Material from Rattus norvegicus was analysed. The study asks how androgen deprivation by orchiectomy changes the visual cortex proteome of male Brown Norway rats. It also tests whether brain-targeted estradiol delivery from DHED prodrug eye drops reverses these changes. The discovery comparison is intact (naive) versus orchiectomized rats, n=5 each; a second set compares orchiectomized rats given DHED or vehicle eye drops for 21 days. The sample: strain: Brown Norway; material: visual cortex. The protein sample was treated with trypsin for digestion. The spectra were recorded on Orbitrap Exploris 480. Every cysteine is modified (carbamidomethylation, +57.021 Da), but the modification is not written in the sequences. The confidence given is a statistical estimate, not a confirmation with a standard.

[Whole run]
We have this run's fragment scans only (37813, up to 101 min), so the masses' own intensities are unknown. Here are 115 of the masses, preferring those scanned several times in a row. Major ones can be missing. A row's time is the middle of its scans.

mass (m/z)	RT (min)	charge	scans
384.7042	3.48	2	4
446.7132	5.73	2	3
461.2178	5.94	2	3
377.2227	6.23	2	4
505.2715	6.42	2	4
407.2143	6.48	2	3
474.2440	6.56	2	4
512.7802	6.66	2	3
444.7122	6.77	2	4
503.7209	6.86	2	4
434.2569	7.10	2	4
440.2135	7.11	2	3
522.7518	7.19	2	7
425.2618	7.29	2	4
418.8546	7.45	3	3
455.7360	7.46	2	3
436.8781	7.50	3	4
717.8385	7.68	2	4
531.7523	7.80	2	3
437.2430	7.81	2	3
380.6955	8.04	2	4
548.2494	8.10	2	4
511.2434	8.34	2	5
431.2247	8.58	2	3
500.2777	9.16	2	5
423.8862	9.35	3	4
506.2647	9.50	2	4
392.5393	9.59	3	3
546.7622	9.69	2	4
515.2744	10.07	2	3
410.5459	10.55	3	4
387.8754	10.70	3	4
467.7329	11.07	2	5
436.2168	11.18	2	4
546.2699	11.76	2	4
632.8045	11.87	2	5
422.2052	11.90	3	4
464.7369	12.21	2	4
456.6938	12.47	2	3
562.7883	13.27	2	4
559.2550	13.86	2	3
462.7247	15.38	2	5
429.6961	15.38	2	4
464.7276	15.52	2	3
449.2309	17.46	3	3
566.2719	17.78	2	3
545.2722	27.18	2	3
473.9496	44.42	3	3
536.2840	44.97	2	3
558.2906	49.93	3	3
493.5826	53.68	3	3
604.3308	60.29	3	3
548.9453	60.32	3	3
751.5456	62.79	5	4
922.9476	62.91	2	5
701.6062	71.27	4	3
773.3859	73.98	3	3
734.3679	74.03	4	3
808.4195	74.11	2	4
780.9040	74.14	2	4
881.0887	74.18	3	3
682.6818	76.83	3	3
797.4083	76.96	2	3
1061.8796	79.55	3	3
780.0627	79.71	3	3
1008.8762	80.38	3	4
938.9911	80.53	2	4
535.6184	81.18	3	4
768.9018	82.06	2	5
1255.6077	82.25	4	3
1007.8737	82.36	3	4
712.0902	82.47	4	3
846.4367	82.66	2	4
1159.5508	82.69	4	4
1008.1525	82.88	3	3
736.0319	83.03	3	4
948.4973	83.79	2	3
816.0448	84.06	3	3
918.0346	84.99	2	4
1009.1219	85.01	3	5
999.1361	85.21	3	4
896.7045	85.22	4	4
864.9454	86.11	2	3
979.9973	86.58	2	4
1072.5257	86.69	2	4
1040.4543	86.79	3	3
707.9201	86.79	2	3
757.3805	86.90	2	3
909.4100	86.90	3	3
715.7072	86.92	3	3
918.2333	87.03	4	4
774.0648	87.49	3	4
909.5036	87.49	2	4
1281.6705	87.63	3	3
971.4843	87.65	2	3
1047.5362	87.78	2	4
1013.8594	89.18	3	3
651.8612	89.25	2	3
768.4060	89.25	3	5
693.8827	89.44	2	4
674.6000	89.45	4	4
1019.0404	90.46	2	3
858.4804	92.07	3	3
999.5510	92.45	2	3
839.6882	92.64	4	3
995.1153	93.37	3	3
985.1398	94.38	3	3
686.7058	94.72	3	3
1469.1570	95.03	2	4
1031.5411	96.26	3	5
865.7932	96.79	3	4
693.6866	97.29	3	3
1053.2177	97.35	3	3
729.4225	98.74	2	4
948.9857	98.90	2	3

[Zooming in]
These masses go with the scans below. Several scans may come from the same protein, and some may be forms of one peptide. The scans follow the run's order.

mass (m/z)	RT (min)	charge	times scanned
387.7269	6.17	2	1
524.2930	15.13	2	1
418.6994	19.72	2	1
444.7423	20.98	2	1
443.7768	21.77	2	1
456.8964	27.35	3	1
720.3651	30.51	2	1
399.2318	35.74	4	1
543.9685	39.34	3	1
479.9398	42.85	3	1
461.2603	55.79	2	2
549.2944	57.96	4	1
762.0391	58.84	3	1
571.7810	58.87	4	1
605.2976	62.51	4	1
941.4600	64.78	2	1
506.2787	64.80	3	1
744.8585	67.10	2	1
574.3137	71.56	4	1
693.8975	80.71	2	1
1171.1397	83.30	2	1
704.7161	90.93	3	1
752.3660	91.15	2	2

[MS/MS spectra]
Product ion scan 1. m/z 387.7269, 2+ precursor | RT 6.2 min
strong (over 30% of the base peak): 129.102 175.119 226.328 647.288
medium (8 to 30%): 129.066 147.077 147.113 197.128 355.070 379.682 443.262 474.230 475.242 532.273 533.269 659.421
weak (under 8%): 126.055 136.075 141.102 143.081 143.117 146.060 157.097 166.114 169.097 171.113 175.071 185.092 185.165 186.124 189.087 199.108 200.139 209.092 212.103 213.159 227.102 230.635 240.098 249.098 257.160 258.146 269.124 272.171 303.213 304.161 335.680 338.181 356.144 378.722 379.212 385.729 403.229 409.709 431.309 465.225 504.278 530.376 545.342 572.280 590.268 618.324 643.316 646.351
Leading candidate: KLAGTER 0.90
Source protein: Spectrin beta chain, non-erythrocytic 2 (Sptbn2, Q9QWN8)
Assigned peaks: y1 (175.12), y5 (533.27), y6 (646.35), precursor-17(2+) (379.21), y2 (304.16), precursor-18(2+) (378.72)

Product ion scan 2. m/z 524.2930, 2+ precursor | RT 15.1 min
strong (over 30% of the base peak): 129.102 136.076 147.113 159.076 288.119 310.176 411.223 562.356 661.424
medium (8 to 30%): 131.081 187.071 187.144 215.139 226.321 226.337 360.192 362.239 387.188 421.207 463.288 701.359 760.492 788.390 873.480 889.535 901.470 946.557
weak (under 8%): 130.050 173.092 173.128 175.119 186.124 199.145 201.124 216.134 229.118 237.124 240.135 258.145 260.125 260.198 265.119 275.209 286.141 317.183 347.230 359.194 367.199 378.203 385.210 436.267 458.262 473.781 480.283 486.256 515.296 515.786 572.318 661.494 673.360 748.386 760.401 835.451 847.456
Leading candidate: RIQSSESLK 0.90
Source protein: RIKEN cDNA D430041D05 gene like (G2, A0A8I6GJS5)
Assigned peaks: y1-18 (129.10), y1 (147.11), b7 (788.39), b6 (701.36), a8 (873.48), b8 (901.47), precursor-17(2+) (515.79), y2 (260.20), a7 (760.40), y4-18 (458.26), y3 (347.23), b5 (572.32), a6 (673.36)
Likely co-fragmented peptide: TGEVVVTSKK/2 at m/z 524.31, with b2 (159.08), y2 (275.21), b3 (288.12), y3 (362.24), b4 (387.19), y4 (463.29), b5 (486.26), y5 (562.36), y6 (661.42), y7 (760.49), y8 (889.54), y9 (946.56)

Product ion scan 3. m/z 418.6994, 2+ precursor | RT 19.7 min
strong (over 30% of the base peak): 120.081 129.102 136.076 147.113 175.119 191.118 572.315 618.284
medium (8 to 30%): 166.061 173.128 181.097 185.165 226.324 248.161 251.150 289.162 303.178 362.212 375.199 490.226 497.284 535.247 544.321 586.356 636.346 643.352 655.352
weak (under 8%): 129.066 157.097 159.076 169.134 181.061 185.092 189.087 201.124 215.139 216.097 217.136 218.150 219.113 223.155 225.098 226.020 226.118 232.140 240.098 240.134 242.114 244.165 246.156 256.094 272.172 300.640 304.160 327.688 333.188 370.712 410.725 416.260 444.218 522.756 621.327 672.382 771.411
Leading candidate: AFQDAER 0.98
Source protein: RIKEN cDNA D430041D05 gene like (G2, A0A8I6GJS5)
Assigned peaks: imm. F (120.08), y1 (175.12), a2 (191.12), y5 (618.28), y4 (490.23), y3 (375.20), y5-18(2+) (300.64), b2 (219.11), y2 (304.16)

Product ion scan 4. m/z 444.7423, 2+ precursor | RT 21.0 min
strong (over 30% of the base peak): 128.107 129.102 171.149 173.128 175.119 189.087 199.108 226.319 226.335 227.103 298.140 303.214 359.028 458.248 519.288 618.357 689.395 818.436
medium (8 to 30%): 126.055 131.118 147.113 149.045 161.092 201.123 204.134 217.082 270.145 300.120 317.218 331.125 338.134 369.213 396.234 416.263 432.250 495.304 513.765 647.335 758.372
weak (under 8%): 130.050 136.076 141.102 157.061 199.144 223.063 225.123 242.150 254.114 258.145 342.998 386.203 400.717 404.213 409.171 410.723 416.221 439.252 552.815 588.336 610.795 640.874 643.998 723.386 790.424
Leading candidate: LQSQDLGK 0.90
Source protein: Spectrin beta chain, non-erythrocytic 2 (Sptbn2, Q9QWN8)
Assigned peaks: y1-18 (129.10), y6 (647.34), y1 (147.11), y3 (317.22), y2 (204.13), y7-17 (758.37), y4 (432.25), b2-17 (225.12), b2 (242.15)
Likely co-fragmented peptide: VTSEPEAVSEKR/3 at m/z 444.57, with y1 (175.12), b2 (201.12), y2 (303.21), y4 (519.29), y5 (618.36), y6 (689.40), y7 (818.44)

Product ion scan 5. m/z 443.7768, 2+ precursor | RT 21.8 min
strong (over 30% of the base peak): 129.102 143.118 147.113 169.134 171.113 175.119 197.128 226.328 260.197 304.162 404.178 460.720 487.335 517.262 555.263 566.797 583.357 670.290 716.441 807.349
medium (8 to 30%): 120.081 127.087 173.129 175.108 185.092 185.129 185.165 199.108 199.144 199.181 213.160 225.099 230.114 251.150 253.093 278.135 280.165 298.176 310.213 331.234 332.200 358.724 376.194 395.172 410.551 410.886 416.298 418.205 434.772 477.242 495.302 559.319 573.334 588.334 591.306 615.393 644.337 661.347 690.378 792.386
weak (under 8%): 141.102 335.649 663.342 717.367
Leading candidate: GLTQALRK 0.99
Source protein: RIKEN cDNA D430041D05 gene like (G2, A0A8I6GJS5)
Assigned peaks: a2 (143.12), y1-18 (129.10), b2 (171.11), y1 (147.11), y6 (716.44), y4 (487.34), y5 (615.39), y6(2+) (358.72), precursor-18(2+) (434.77), y3 (416.30)

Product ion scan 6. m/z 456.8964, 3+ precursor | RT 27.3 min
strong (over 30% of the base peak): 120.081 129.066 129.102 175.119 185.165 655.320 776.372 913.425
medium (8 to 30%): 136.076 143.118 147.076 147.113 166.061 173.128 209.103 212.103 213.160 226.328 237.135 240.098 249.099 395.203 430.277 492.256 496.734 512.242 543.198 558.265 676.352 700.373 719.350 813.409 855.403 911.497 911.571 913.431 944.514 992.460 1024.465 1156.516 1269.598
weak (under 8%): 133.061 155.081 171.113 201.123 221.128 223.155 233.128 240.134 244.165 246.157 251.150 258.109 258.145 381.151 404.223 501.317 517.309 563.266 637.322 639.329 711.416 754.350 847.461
Leading candidate: VIDQHGCEAIAR 0.99
Source protein: RILP-like protein 1 (Rilpl1, D3ZUQ0)
Assigned peaks: y7 (776.37), a2 (185.17), y1 (175.12), y10 (1156.52), y8 (913.43), y9-17 (1024.47), y11 (1269.60), y9-18(2+) (512.24), y6 (719.35), y4 (430.28), b2 (213.16), int. DQH (381.15), y2 (246.16)

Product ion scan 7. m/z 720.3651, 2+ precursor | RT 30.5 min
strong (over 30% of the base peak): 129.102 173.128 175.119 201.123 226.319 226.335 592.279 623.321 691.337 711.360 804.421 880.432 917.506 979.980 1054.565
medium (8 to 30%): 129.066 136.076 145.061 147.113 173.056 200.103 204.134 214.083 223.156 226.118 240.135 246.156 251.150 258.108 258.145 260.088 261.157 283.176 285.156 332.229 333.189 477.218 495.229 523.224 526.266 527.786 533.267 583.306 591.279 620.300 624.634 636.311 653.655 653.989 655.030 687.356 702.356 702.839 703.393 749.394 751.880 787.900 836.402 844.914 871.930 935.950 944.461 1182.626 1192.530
Leading candidate: EQQHLLASAETGR 0.99
Source protein: Spectrin beta chain, non-erythrocytic 2 (Sptbn2, Q9QWN8)
Assigned peaks: y8 (804.42), y9 (917.51), y7 (691.34), y1 (175.12), precursor-18(2+) (711.36), y10 (1054.57), y6 (620.30), b4 (523.22), b5 (636.31), b2 (258.11), y10(2+) (527.79), y3 (333.19), y11 (1182.63), a4 (495.23), b6 (749.39), y5 (533.27), y11-17(2+) (583.31)

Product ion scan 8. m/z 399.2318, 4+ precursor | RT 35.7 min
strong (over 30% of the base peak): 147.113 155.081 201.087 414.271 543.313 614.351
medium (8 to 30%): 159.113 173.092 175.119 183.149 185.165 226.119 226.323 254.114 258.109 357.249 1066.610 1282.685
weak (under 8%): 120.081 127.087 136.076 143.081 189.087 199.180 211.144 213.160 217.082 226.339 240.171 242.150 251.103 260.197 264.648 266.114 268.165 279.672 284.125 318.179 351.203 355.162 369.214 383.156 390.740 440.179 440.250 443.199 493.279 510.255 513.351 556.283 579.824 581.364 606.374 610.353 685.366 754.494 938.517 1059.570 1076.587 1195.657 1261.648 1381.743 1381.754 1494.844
Leading candidate: VLVSEKLEDLHRR 0.90
Source protein: Spectrin beta chain, non-erythrocytic 2 (Sptbn2, Q9QWN8)
Assigned peaks: y10 (1282.69), a2 (185.17), y1 (175.12), y8 (1066.61), y7 (938.52), y4 (581.36), y11 (1381.75), b2 (213.16), y9 (1195.66), y12 (1494.84)

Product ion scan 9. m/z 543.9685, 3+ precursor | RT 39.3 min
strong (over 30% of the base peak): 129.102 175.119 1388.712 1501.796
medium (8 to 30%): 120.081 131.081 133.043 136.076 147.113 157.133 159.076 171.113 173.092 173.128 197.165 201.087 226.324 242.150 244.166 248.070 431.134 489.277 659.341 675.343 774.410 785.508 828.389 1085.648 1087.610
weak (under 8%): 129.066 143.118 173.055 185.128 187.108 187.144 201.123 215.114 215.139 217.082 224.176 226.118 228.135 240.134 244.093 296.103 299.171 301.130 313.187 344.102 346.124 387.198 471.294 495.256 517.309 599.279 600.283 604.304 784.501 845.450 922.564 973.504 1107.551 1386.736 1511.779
Compared with scan 1, the neutral mass is about 855.44 Da heavier. Shared peaks include scan 1's y1. Shifted by that mass: that scan's y5 to 1388.71 (y13 here), y6 to 1501.80 (y14 here).
Leading candidate: KLAGTERDLEAISAR 0.90
Source protein: Spectrin beta chain, non-erythrocytic 2 (Sptbn2, Q9QWN8)
Assigned peaks: y13 (1388.71), y14 (1501.80), y1 (175.12), int. LAG (242.15), y12(2+) (659.34), int. TER (387.20), b5 (471.29), y5 (517.31), b2-18 (224.18)

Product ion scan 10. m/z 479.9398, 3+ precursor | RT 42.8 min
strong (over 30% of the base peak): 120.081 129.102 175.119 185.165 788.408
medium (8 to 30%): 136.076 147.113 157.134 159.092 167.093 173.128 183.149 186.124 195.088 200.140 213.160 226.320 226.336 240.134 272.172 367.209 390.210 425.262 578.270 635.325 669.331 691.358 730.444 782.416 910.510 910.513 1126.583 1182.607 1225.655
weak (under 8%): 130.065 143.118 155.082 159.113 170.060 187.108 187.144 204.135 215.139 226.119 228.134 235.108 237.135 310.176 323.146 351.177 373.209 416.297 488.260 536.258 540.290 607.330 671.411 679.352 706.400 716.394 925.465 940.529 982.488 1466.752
Relative to scan 8, the neutral mass is about 156.10 Da lighter. The peaks in common include that scan's b2 and y1. Shifted by that mass: that scan's y4 to 425.26 (y3 here), y7 to 782.42 (y6 here), y8 to 910.51 (y7 here), y10 to 1126.58 (y9 here), y11 to 1225.66 (y10 here).
Leading candidate: VLVSEKLEDLHR 0.99
Source protein: Spectrin beta chain, non-erythrocytic 2 (Sptbn2, Q9QWN8)
Assigned peaks: a2 (185.17), y1 (175.12), y6 (782.42), b2 (213.16), y9 (1126.58), y5 (669.33), y10 (1225.66), y3 (425.26), y7 (910.51), y4 (540.29)
Likely co-fragmented peptide: VNVHGGAVSLGHPIGMSGAR/4 at m/z 479.75, with y4 (390.21), y6 (578.27), b7 (635.33), y7 (691.36), y8 (788.41), y9 (925.47), y10 (982.49), y12 (1182.61), y16 (1466.75)

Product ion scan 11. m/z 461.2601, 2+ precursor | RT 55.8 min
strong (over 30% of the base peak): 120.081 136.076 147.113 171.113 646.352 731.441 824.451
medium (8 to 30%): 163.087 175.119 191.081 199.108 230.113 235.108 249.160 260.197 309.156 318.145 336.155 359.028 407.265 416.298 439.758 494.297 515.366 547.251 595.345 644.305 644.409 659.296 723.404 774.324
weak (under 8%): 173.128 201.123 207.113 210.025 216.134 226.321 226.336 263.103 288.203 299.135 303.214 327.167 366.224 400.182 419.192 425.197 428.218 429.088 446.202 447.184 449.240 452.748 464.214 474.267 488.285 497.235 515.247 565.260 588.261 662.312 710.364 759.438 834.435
Leading candidate: NYEVKLR 0.90
Source protein: RNA helicase (Mov10, A6K3P8)
Assigned peaks: imm. Y (136.08), y1 (175.12), y4 (515.37), y5 (644.41), y3 (416.30), y2 (288.20), precursor-17(2+) (452.75)

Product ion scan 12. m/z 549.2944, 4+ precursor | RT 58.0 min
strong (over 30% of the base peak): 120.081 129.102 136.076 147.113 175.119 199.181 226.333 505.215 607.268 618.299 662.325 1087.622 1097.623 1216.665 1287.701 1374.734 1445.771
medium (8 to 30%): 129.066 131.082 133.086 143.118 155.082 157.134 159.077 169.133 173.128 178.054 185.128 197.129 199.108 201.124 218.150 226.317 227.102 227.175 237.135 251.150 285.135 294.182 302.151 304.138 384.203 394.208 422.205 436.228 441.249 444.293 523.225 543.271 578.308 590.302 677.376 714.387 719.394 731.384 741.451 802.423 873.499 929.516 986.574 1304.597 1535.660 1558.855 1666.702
Compared with scan 7, this peptide measures about 754.43 Da heavier. Recurring here: scan 7's b4 and y1. Shifted by that mass: scan 7's y3 to 1087.62 (y10 here), y5 to 1287.70 (y12 here), y6 to 1374.73 (y13 here), y7 to 1445.77 (y14 here), y8 to 1558.86 (y15 here).
Leading candidate: EQQHLLASAETGRDLTGVLR 0.99
Source protein: Spectrin beta chain, non-erythrocytic 2 (Sptbn2, Q9QWN8)
Assigned peaks: y13 (1374.73), y10 (1087.62), y14 (1445.77), y11 (1216.67), b5-18 (618.30), y12 (1287.70), y1 (175.12), b4-18 (505.22), b6-18 (731.38), y9 (986.57), y15 (1558.86), y14-18(2+) (714.39), b7-18 (802.42), y4 (444.29), b4 (523.23)

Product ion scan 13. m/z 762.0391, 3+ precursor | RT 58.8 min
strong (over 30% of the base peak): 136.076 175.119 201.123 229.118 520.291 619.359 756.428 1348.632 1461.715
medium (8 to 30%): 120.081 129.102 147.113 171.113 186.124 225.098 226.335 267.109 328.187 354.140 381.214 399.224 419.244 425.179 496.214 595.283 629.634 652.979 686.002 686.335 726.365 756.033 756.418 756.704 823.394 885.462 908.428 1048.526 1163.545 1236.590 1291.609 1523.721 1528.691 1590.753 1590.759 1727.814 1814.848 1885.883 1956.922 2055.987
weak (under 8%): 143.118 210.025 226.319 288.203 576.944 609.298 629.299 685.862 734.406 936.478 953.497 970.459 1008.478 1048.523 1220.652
Leading candidate: EVVAASHELGQDYEHVTMLR 0.99
Source protein: Spectrin beta chain, non-erythrocytic 2 (Sptbn2, Q9QWN8)
Assigned peaks: a2 (201.12), b2 (229.12), y4 (520.29), y11 (1348.63), y12 (1461.72), y5 (619.36), imm. Y (136.08), y1 (175.12), y6 (756.42), y14 (1727.81), b3 (328.19), y7 (885.46), y18(3+) 13C (686.34), y9 (1163.55), y17 (1956.92), int. SH (225.10), y16 (1885.88), y17(3+) (652.98), y18 (2055.99), y15 (1814.85), int. SHE (354.14), y18(3+) (686.00), int. HE (267.11), y10 (1291.61), precursor-18(3+) (756.03), y13 (1590.76), b4-18 (381.21), int. ASHE (425.18), b12 (1236.59), int. VA (171.11), b4 (399.22), b8 (823.39), y3 (419.24), b14 (1528.69), y8 (1048.52), y2 (288.20), int. VA-28 (143.12), b9 (936.48), y17-17(2+) (970.46)

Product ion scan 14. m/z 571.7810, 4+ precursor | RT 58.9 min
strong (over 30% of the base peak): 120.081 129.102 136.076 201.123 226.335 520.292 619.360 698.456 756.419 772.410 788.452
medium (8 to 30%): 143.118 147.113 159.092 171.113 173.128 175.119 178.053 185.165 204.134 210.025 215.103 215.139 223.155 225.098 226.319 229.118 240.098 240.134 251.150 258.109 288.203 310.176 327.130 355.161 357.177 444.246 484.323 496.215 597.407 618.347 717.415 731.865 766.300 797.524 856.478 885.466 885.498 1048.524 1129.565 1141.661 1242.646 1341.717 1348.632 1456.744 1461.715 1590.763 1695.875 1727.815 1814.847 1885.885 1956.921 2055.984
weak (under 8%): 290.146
The same neutral mass as scan 13, in a different charge state and at about the same time. Shared peaks include that scan's y11, y12, y13, y14, y15, y16, y17 and y18.
Leading candidate: EVVAASHELGQDYEHVTMLR 0.99
Source protein: Spectrin beta chain, non-erythrocytic 2 (Sptbn2, Q9QWN8)
Assigned peaks: a2 (201.12), y6 (756.42), imm. Y (136.08), y4 (520.29), y5 (619.36), y1 (175.12), y17 (1956.92), y14 (1727.82), y11 (1348.63), y12 (1461.72), b2 (229.12), y8 (1048.52), y15 (1814.85), b3-18 (310.18), y13 (1590.76), y7 (885.47), y16 (1885.89), y2 (288.20), y18 (2055.98)

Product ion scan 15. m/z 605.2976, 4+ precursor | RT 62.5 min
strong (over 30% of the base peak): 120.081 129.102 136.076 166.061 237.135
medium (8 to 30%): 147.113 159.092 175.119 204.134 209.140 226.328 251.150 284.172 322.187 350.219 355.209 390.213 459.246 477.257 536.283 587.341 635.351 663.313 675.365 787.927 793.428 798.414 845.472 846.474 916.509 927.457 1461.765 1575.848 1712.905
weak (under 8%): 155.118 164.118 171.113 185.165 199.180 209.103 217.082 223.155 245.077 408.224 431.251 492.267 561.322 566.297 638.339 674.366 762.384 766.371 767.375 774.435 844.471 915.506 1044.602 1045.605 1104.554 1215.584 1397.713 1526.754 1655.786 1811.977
Leading candidate: LGKADETKDEQFEEYVQNFK 0.90
Source protein: Amphiphysin (Amph, O08838)
Assigned peaks: y1-18 (129.10), imm. F (120.08), imm. Y (136.08), y3-18 (390.21), y1 (147.11), y5 (635.35), y6 (798.41), y4 (536.28), y7 (927.46), b11 (1215.58), y3 (408.22), b2 (171.11)

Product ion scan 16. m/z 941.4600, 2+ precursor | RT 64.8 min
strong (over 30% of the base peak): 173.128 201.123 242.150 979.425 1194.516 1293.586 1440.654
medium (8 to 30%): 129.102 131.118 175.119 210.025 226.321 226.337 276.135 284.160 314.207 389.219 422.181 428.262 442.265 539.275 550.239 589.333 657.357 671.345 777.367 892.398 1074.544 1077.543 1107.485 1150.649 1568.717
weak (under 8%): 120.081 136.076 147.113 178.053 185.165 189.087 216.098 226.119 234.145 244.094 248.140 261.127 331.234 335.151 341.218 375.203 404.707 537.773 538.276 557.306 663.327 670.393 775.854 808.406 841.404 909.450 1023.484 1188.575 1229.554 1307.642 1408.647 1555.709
Leading candidate: TVLQFVSQSDNIQSCR 0.99
Source protein: RIKEN cDNA D430041D05 gene like (G2, A0A8I6GJS5)
Assigned peaks: y10 (1194.52), y11 (1293.59), b2 (201.12), y12 (1440.65), int. LQ (242.15), a2 (173.13), y8 (979.43), y6 (777.37), y4 (550.24), y9 (1107.49), y1 (175.12), y3 (422.18), b3 (314.21), y7 (892.40), b5 (589.33), int. LQF (389.22), b4 (442.27), y13 (1568.72), int. QF (276.14), imm. F (120.08), int. VLQ (341.22), y2 (335.15), int. QFV (375.20), int. QF-28 (248.14), y14(2+) (841.40), y13-18(2+) (775.85), y5 (663.33), int. SQ (216.10), b6-18 (670.39)

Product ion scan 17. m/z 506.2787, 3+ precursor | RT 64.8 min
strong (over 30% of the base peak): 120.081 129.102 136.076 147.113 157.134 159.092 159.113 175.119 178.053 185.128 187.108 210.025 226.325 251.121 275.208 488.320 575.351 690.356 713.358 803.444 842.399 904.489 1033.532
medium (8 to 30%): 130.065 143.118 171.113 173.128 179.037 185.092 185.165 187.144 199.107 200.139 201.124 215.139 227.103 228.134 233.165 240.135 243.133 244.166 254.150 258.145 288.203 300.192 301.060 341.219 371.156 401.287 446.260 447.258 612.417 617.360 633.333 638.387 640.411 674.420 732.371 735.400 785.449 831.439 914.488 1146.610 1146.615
Leading candidate: no peptide assigned
A peptide near this m/z would explain some peaks: NLRDVDEVSSLLR/3 at m/z 505.94, with y1 (175.12), b2 (228.13), y2 (288.20), y3 (401.29), y4 (488.32), y5 (575.35), y6 (674.42), b6 (713.36), b7 (842.40)

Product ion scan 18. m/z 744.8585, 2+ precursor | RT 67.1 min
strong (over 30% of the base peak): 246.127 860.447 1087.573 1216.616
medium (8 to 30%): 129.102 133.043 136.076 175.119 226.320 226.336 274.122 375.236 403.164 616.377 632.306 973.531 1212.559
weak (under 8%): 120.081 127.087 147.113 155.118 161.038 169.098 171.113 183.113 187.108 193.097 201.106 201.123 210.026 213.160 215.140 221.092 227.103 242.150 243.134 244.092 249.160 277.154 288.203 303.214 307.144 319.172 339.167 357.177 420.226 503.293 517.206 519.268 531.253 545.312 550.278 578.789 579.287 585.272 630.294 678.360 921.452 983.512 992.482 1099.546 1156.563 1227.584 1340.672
Leading candidate: YLGYANEVGEAFR 0.90
Source protein: Mitochondrial fission process protein 1 (Mtfp1, A6IKE5)
Assigned peaks: y1 (175.12), imm. Y (136.08), y11 (1212.56), imm. F (120.08), y9 (992.48), a2 (249.16), b2 (277.15), y5 (579.29), y8 (921.45), y6 (678.36)
Likely co-fragmented peptide: CIENLDELQSLR/2 at m/z 745.37, with b2 (274.12), y2 (288.20), y3 (375.24), b3 (403.16), y4 (503.29), b4 (517.21), y5 (616.38), b5 (630.29), y7 (860.45), y8 (973.53), y9 (1087.57), y10 (1216.62)

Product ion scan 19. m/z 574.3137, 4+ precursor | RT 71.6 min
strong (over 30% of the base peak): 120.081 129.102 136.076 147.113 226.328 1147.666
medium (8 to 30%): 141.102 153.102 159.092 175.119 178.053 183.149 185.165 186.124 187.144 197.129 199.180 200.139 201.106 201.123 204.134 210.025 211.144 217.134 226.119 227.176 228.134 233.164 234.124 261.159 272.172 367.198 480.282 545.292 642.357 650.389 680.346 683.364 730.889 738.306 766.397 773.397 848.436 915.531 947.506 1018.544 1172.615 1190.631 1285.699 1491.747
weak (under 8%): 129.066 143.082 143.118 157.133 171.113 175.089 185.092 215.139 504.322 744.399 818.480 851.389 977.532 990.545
Leading candidate: LPMASSLEHGKDLPSVQLLMK 0.90
Source protein: Spectrin beta chain, non-erythrocytic 2 (Sptbn2, Q9QWN8)
Assigned peaks: y1-18 (129.10), y1 (147.11), y8 (915.53), a2 (183.15), b2 (211.14), b15-18(2+) (773.40), y7 (818.48), y4 (504.32)

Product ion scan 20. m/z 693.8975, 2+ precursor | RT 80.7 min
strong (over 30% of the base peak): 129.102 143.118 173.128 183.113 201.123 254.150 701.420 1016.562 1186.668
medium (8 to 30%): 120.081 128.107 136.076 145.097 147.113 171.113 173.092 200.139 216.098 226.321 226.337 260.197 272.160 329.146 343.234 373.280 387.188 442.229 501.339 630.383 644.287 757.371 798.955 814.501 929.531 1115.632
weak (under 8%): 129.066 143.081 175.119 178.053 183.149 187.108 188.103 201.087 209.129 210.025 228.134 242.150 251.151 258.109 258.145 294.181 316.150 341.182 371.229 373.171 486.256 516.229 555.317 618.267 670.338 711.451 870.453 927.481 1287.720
Leading candidate: VTAVSDIAEQLLK 0.99
Source protein: Spectrin beta chain, non-erythrocytic 2 (Sptbn2, Q9QWN8)
Assigned peaks: b3-18 (254.15), y9 (1016.56), b2-18 (183.11), a2 (173.13), y1-18 (129.10), b2 (201.12), y11 (1186.67), y6 (701.42), int. AV-28 (143.12), y8 (929.53), y10 (1115.63), b3 (272.16), y1 (147.11), int. TA (173.09), y7 (814.50), a4 (343.23), y5 (630.38), y4 (501.34), y2 (260.20), int. AV (171.11), y3 (373.28), int. AEQ (329.15), int. IAEQ (442.23), int. TA-28 (145.10), int. SDIA (387.19), b4 (371.23), int. AVS (258.15), y12 (1287.72), int. AVSD (373.17), int. AE (201.09), int. SDI (316.15), int. VS (187.11), int. QL (242.15), int. EQ (258.11)

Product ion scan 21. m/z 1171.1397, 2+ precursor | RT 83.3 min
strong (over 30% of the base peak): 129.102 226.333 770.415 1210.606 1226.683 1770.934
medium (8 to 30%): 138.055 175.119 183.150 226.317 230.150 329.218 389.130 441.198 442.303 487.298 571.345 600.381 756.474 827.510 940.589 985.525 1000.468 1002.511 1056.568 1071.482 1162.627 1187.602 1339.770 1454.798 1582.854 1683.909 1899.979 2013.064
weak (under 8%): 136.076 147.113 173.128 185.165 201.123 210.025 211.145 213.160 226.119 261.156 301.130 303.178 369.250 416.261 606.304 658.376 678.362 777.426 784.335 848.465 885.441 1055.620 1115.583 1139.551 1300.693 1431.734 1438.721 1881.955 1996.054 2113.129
Leading candidate: TKVIESTQDLGNDLAGVLALQR 0.99
Source protein: Spectrin beta chain, non-erythrocytic 2 (Sptbn2, Q9QWN8)
Assigned peaks: y12 (1226.68), y17 (1770.93), y13 (1339.77), y18 (1899.98), b3 (329.22), b2 (230.15), y14 (1454.80), y7 (756.47), y1 (175.12), y9 (940.59), y16 (1683.91), y5 (600.38), y4 (487.30), y8 (827.51), b4 (442.30), y15 (1582.85), b9 (1002.51), b5 (571.35), y20(2+) (1056.57), y19 (2013.06), precursor-17(2+) (1162.63), y2 (303.18), y3 (416.26), b6 (658.38), y18-18 (1881.96), y10 (1055.62), int. VI-28 (185.17), int. VI (213.16)

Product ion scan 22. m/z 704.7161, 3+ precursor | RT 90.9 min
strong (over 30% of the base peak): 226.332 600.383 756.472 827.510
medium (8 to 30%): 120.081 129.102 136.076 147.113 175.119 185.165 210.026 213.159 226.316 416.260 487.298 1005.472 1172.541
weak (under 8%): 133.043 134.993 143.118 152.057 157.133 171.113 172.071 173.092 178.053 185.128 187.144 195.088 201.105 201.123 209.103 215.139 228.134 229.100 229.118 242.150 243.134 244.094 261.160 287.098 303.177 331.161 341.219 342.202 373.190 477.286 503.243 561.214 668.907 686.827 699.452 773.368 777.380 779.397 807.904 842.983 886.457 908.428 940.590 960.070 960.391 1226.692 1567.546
Relative to scan 21, this peptide measures about 229.14 Da lighter. Shared peaks include scan 21's y2, y3, y4, y5, y7, y8, y9 and y12. Moved by the same mass: that scan's b4 to 213.16 (b2 here), b5 to 342.20 (b3 here), b9 to 773.37 (b7 here).
Leading candidate: VIESTQDLGNDLAGVLALQR 0.99
Source protein: Spectrin beta chain, non-erythrocytic 2 (Sptbn2, Q9QWN8)
Assigned peaks: y7 (756.47), y8 (827.51), y5 (600.38), y4 (487.30), a2 (185.17), b2 (213.16), y1 (175.12), b11 (1172.54), y3 (416.26), int. DL-28 (201.12), b7 (773.37), y6 (699.45), int. GND (287.10), y9 (940.59), int. IE-28 (215.14), b3 (342.20), int. GN (172.07), int. DL (229.12), int. LAGV (341.22), int. LA (185.13), b8 (886.46), int. LQ (242.15), y2 (303.18), int. LG-28 (143.12), int. LG (171.11), y12 (1226.69), int. IE (243.13), int. QD (244.09), int. LA-28 (157.13), int. AGV (228.13)

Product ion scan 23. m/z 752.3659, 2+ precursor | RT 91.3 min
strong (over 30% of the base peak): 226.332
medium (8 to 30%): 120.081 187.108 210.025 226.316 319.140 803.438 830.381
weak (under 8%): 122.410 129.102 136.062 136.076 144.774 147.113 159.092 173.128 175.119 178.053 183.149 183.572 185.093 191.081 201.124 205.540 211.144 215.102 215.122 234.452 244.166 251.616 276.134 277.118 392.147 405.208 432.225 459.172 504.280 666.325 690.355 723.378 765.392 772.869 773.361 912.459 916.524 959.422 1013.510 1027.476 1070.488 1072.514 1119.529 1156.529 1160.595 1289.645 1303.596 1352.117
Leading candidate: DVEDEILWVTER 0.90
Source protein: Spectrin beta chain, non-erythrocytic 2 (Sptbn2, Q9QWN8)
Assigned peaks: y6 (803.44), a2 (187.11), y1 (175.12), y5 (690.36), imm. W (159.09), y7 (916.52), b2 (215.10), y9 (1160.60), y4 (504.28), y3 (405.21), y10 (1289.65), b4 (459.17)
Likely co-fragmented peptide: LSFEDFVTMTASR/2 at m/z 752.37, with b2 (201.12), y6 (666.33), y7 (765.39), y8 (912.46), b9 (1070.49), y10 (1156.53), y11 (1303.60)

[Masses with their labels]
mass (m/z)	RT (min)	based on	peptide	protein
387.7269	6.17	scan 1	KLAGTER	Sptbn2
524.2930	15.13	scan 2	RIQSSESLK	RIKEN cDNA D430041D05 gene like (A0A8I6GJS5)
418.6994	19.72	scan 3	AFQDAER	RIKEN cDNA D430041D05 gene like (A0A8I6GJS5)
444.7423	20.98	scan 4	LQSQDLGK	Sptbn2
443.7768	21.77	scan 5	GLTQALRK	RIKEN cDNA D430041D05 gene like (A0A8I6GJS5)
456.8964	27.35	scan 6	VIDQHGCEAIAR	Rilpl1
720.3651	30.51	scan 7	EQQHLLASAETGR	Sptbn2
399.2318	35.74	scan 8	VLVSEKLEDLHRR	Sptbn2
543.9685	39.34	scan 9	KLAGTERDLEAISAR	Sptbn2
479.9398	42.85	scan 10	VLVSEKLEDLHR	Sptbn2
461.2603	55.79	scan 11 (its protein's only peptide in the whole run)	NYEVKLR	Mov10 (rests on one peptide)
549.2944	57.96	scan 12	EQQHLLASAETGRDLTGVLR	Sptbn2
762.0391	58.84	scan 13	EVVAASHELGQDYEHVTMLR	Sptbn2
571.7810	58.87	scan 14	EVVAASHELGQDYEHVTMLR	Sptbn2
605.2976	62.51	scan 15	LGKADETKDEQFEEYVQNFK	Amph
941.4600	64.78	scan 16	TVLQFVSQSDNIQSCR	RIKEN cDNA D430041D05 gene like (A0A8I6GJS5)
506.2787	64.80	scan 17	not assigned	-
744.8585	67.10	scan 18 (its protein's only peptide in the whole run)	YLGYANEVGEAFR	Mtfp1 (rests on one peptide)
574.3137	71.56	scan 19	LPMASSLEHGKDLPSVQLLMK	Sptbn2
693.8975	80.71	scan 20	VTAVSDIAEQLLK	Sptbn2
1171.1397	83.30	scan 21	TKVIESTQDLGNDLAGVLALQR	Sptbn2
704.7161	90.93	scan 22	VIESTQDLGNDLAGVLALQR	Sptbn2
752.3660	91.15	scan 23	DVEDEILWVTER	Sptbn2

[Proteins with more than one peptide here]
- Scans 1, 4, 7, 8, 9, 10, 12, 13, 14, 19, 20, 21, 22 and 23: 13 peptides of Spectrin beta chain, non-erythrocytic 2 (Sptbn2, Q9QWN8). These scans cover residues 554-561, 659-678, 908-920, 978-1014, 1352-1364, 1496-1528 and 1714-1733 of its 2388 residues.
- Scans 2, 3, 5 and 16: 4 peptides of RIKEN cDNA D430041D05 gene like (G2, A0A8I6GJS5). These scans cover residues 1138-1146, 1152-1159, 1242-1257 and 1269-1275 of its 2148 residues.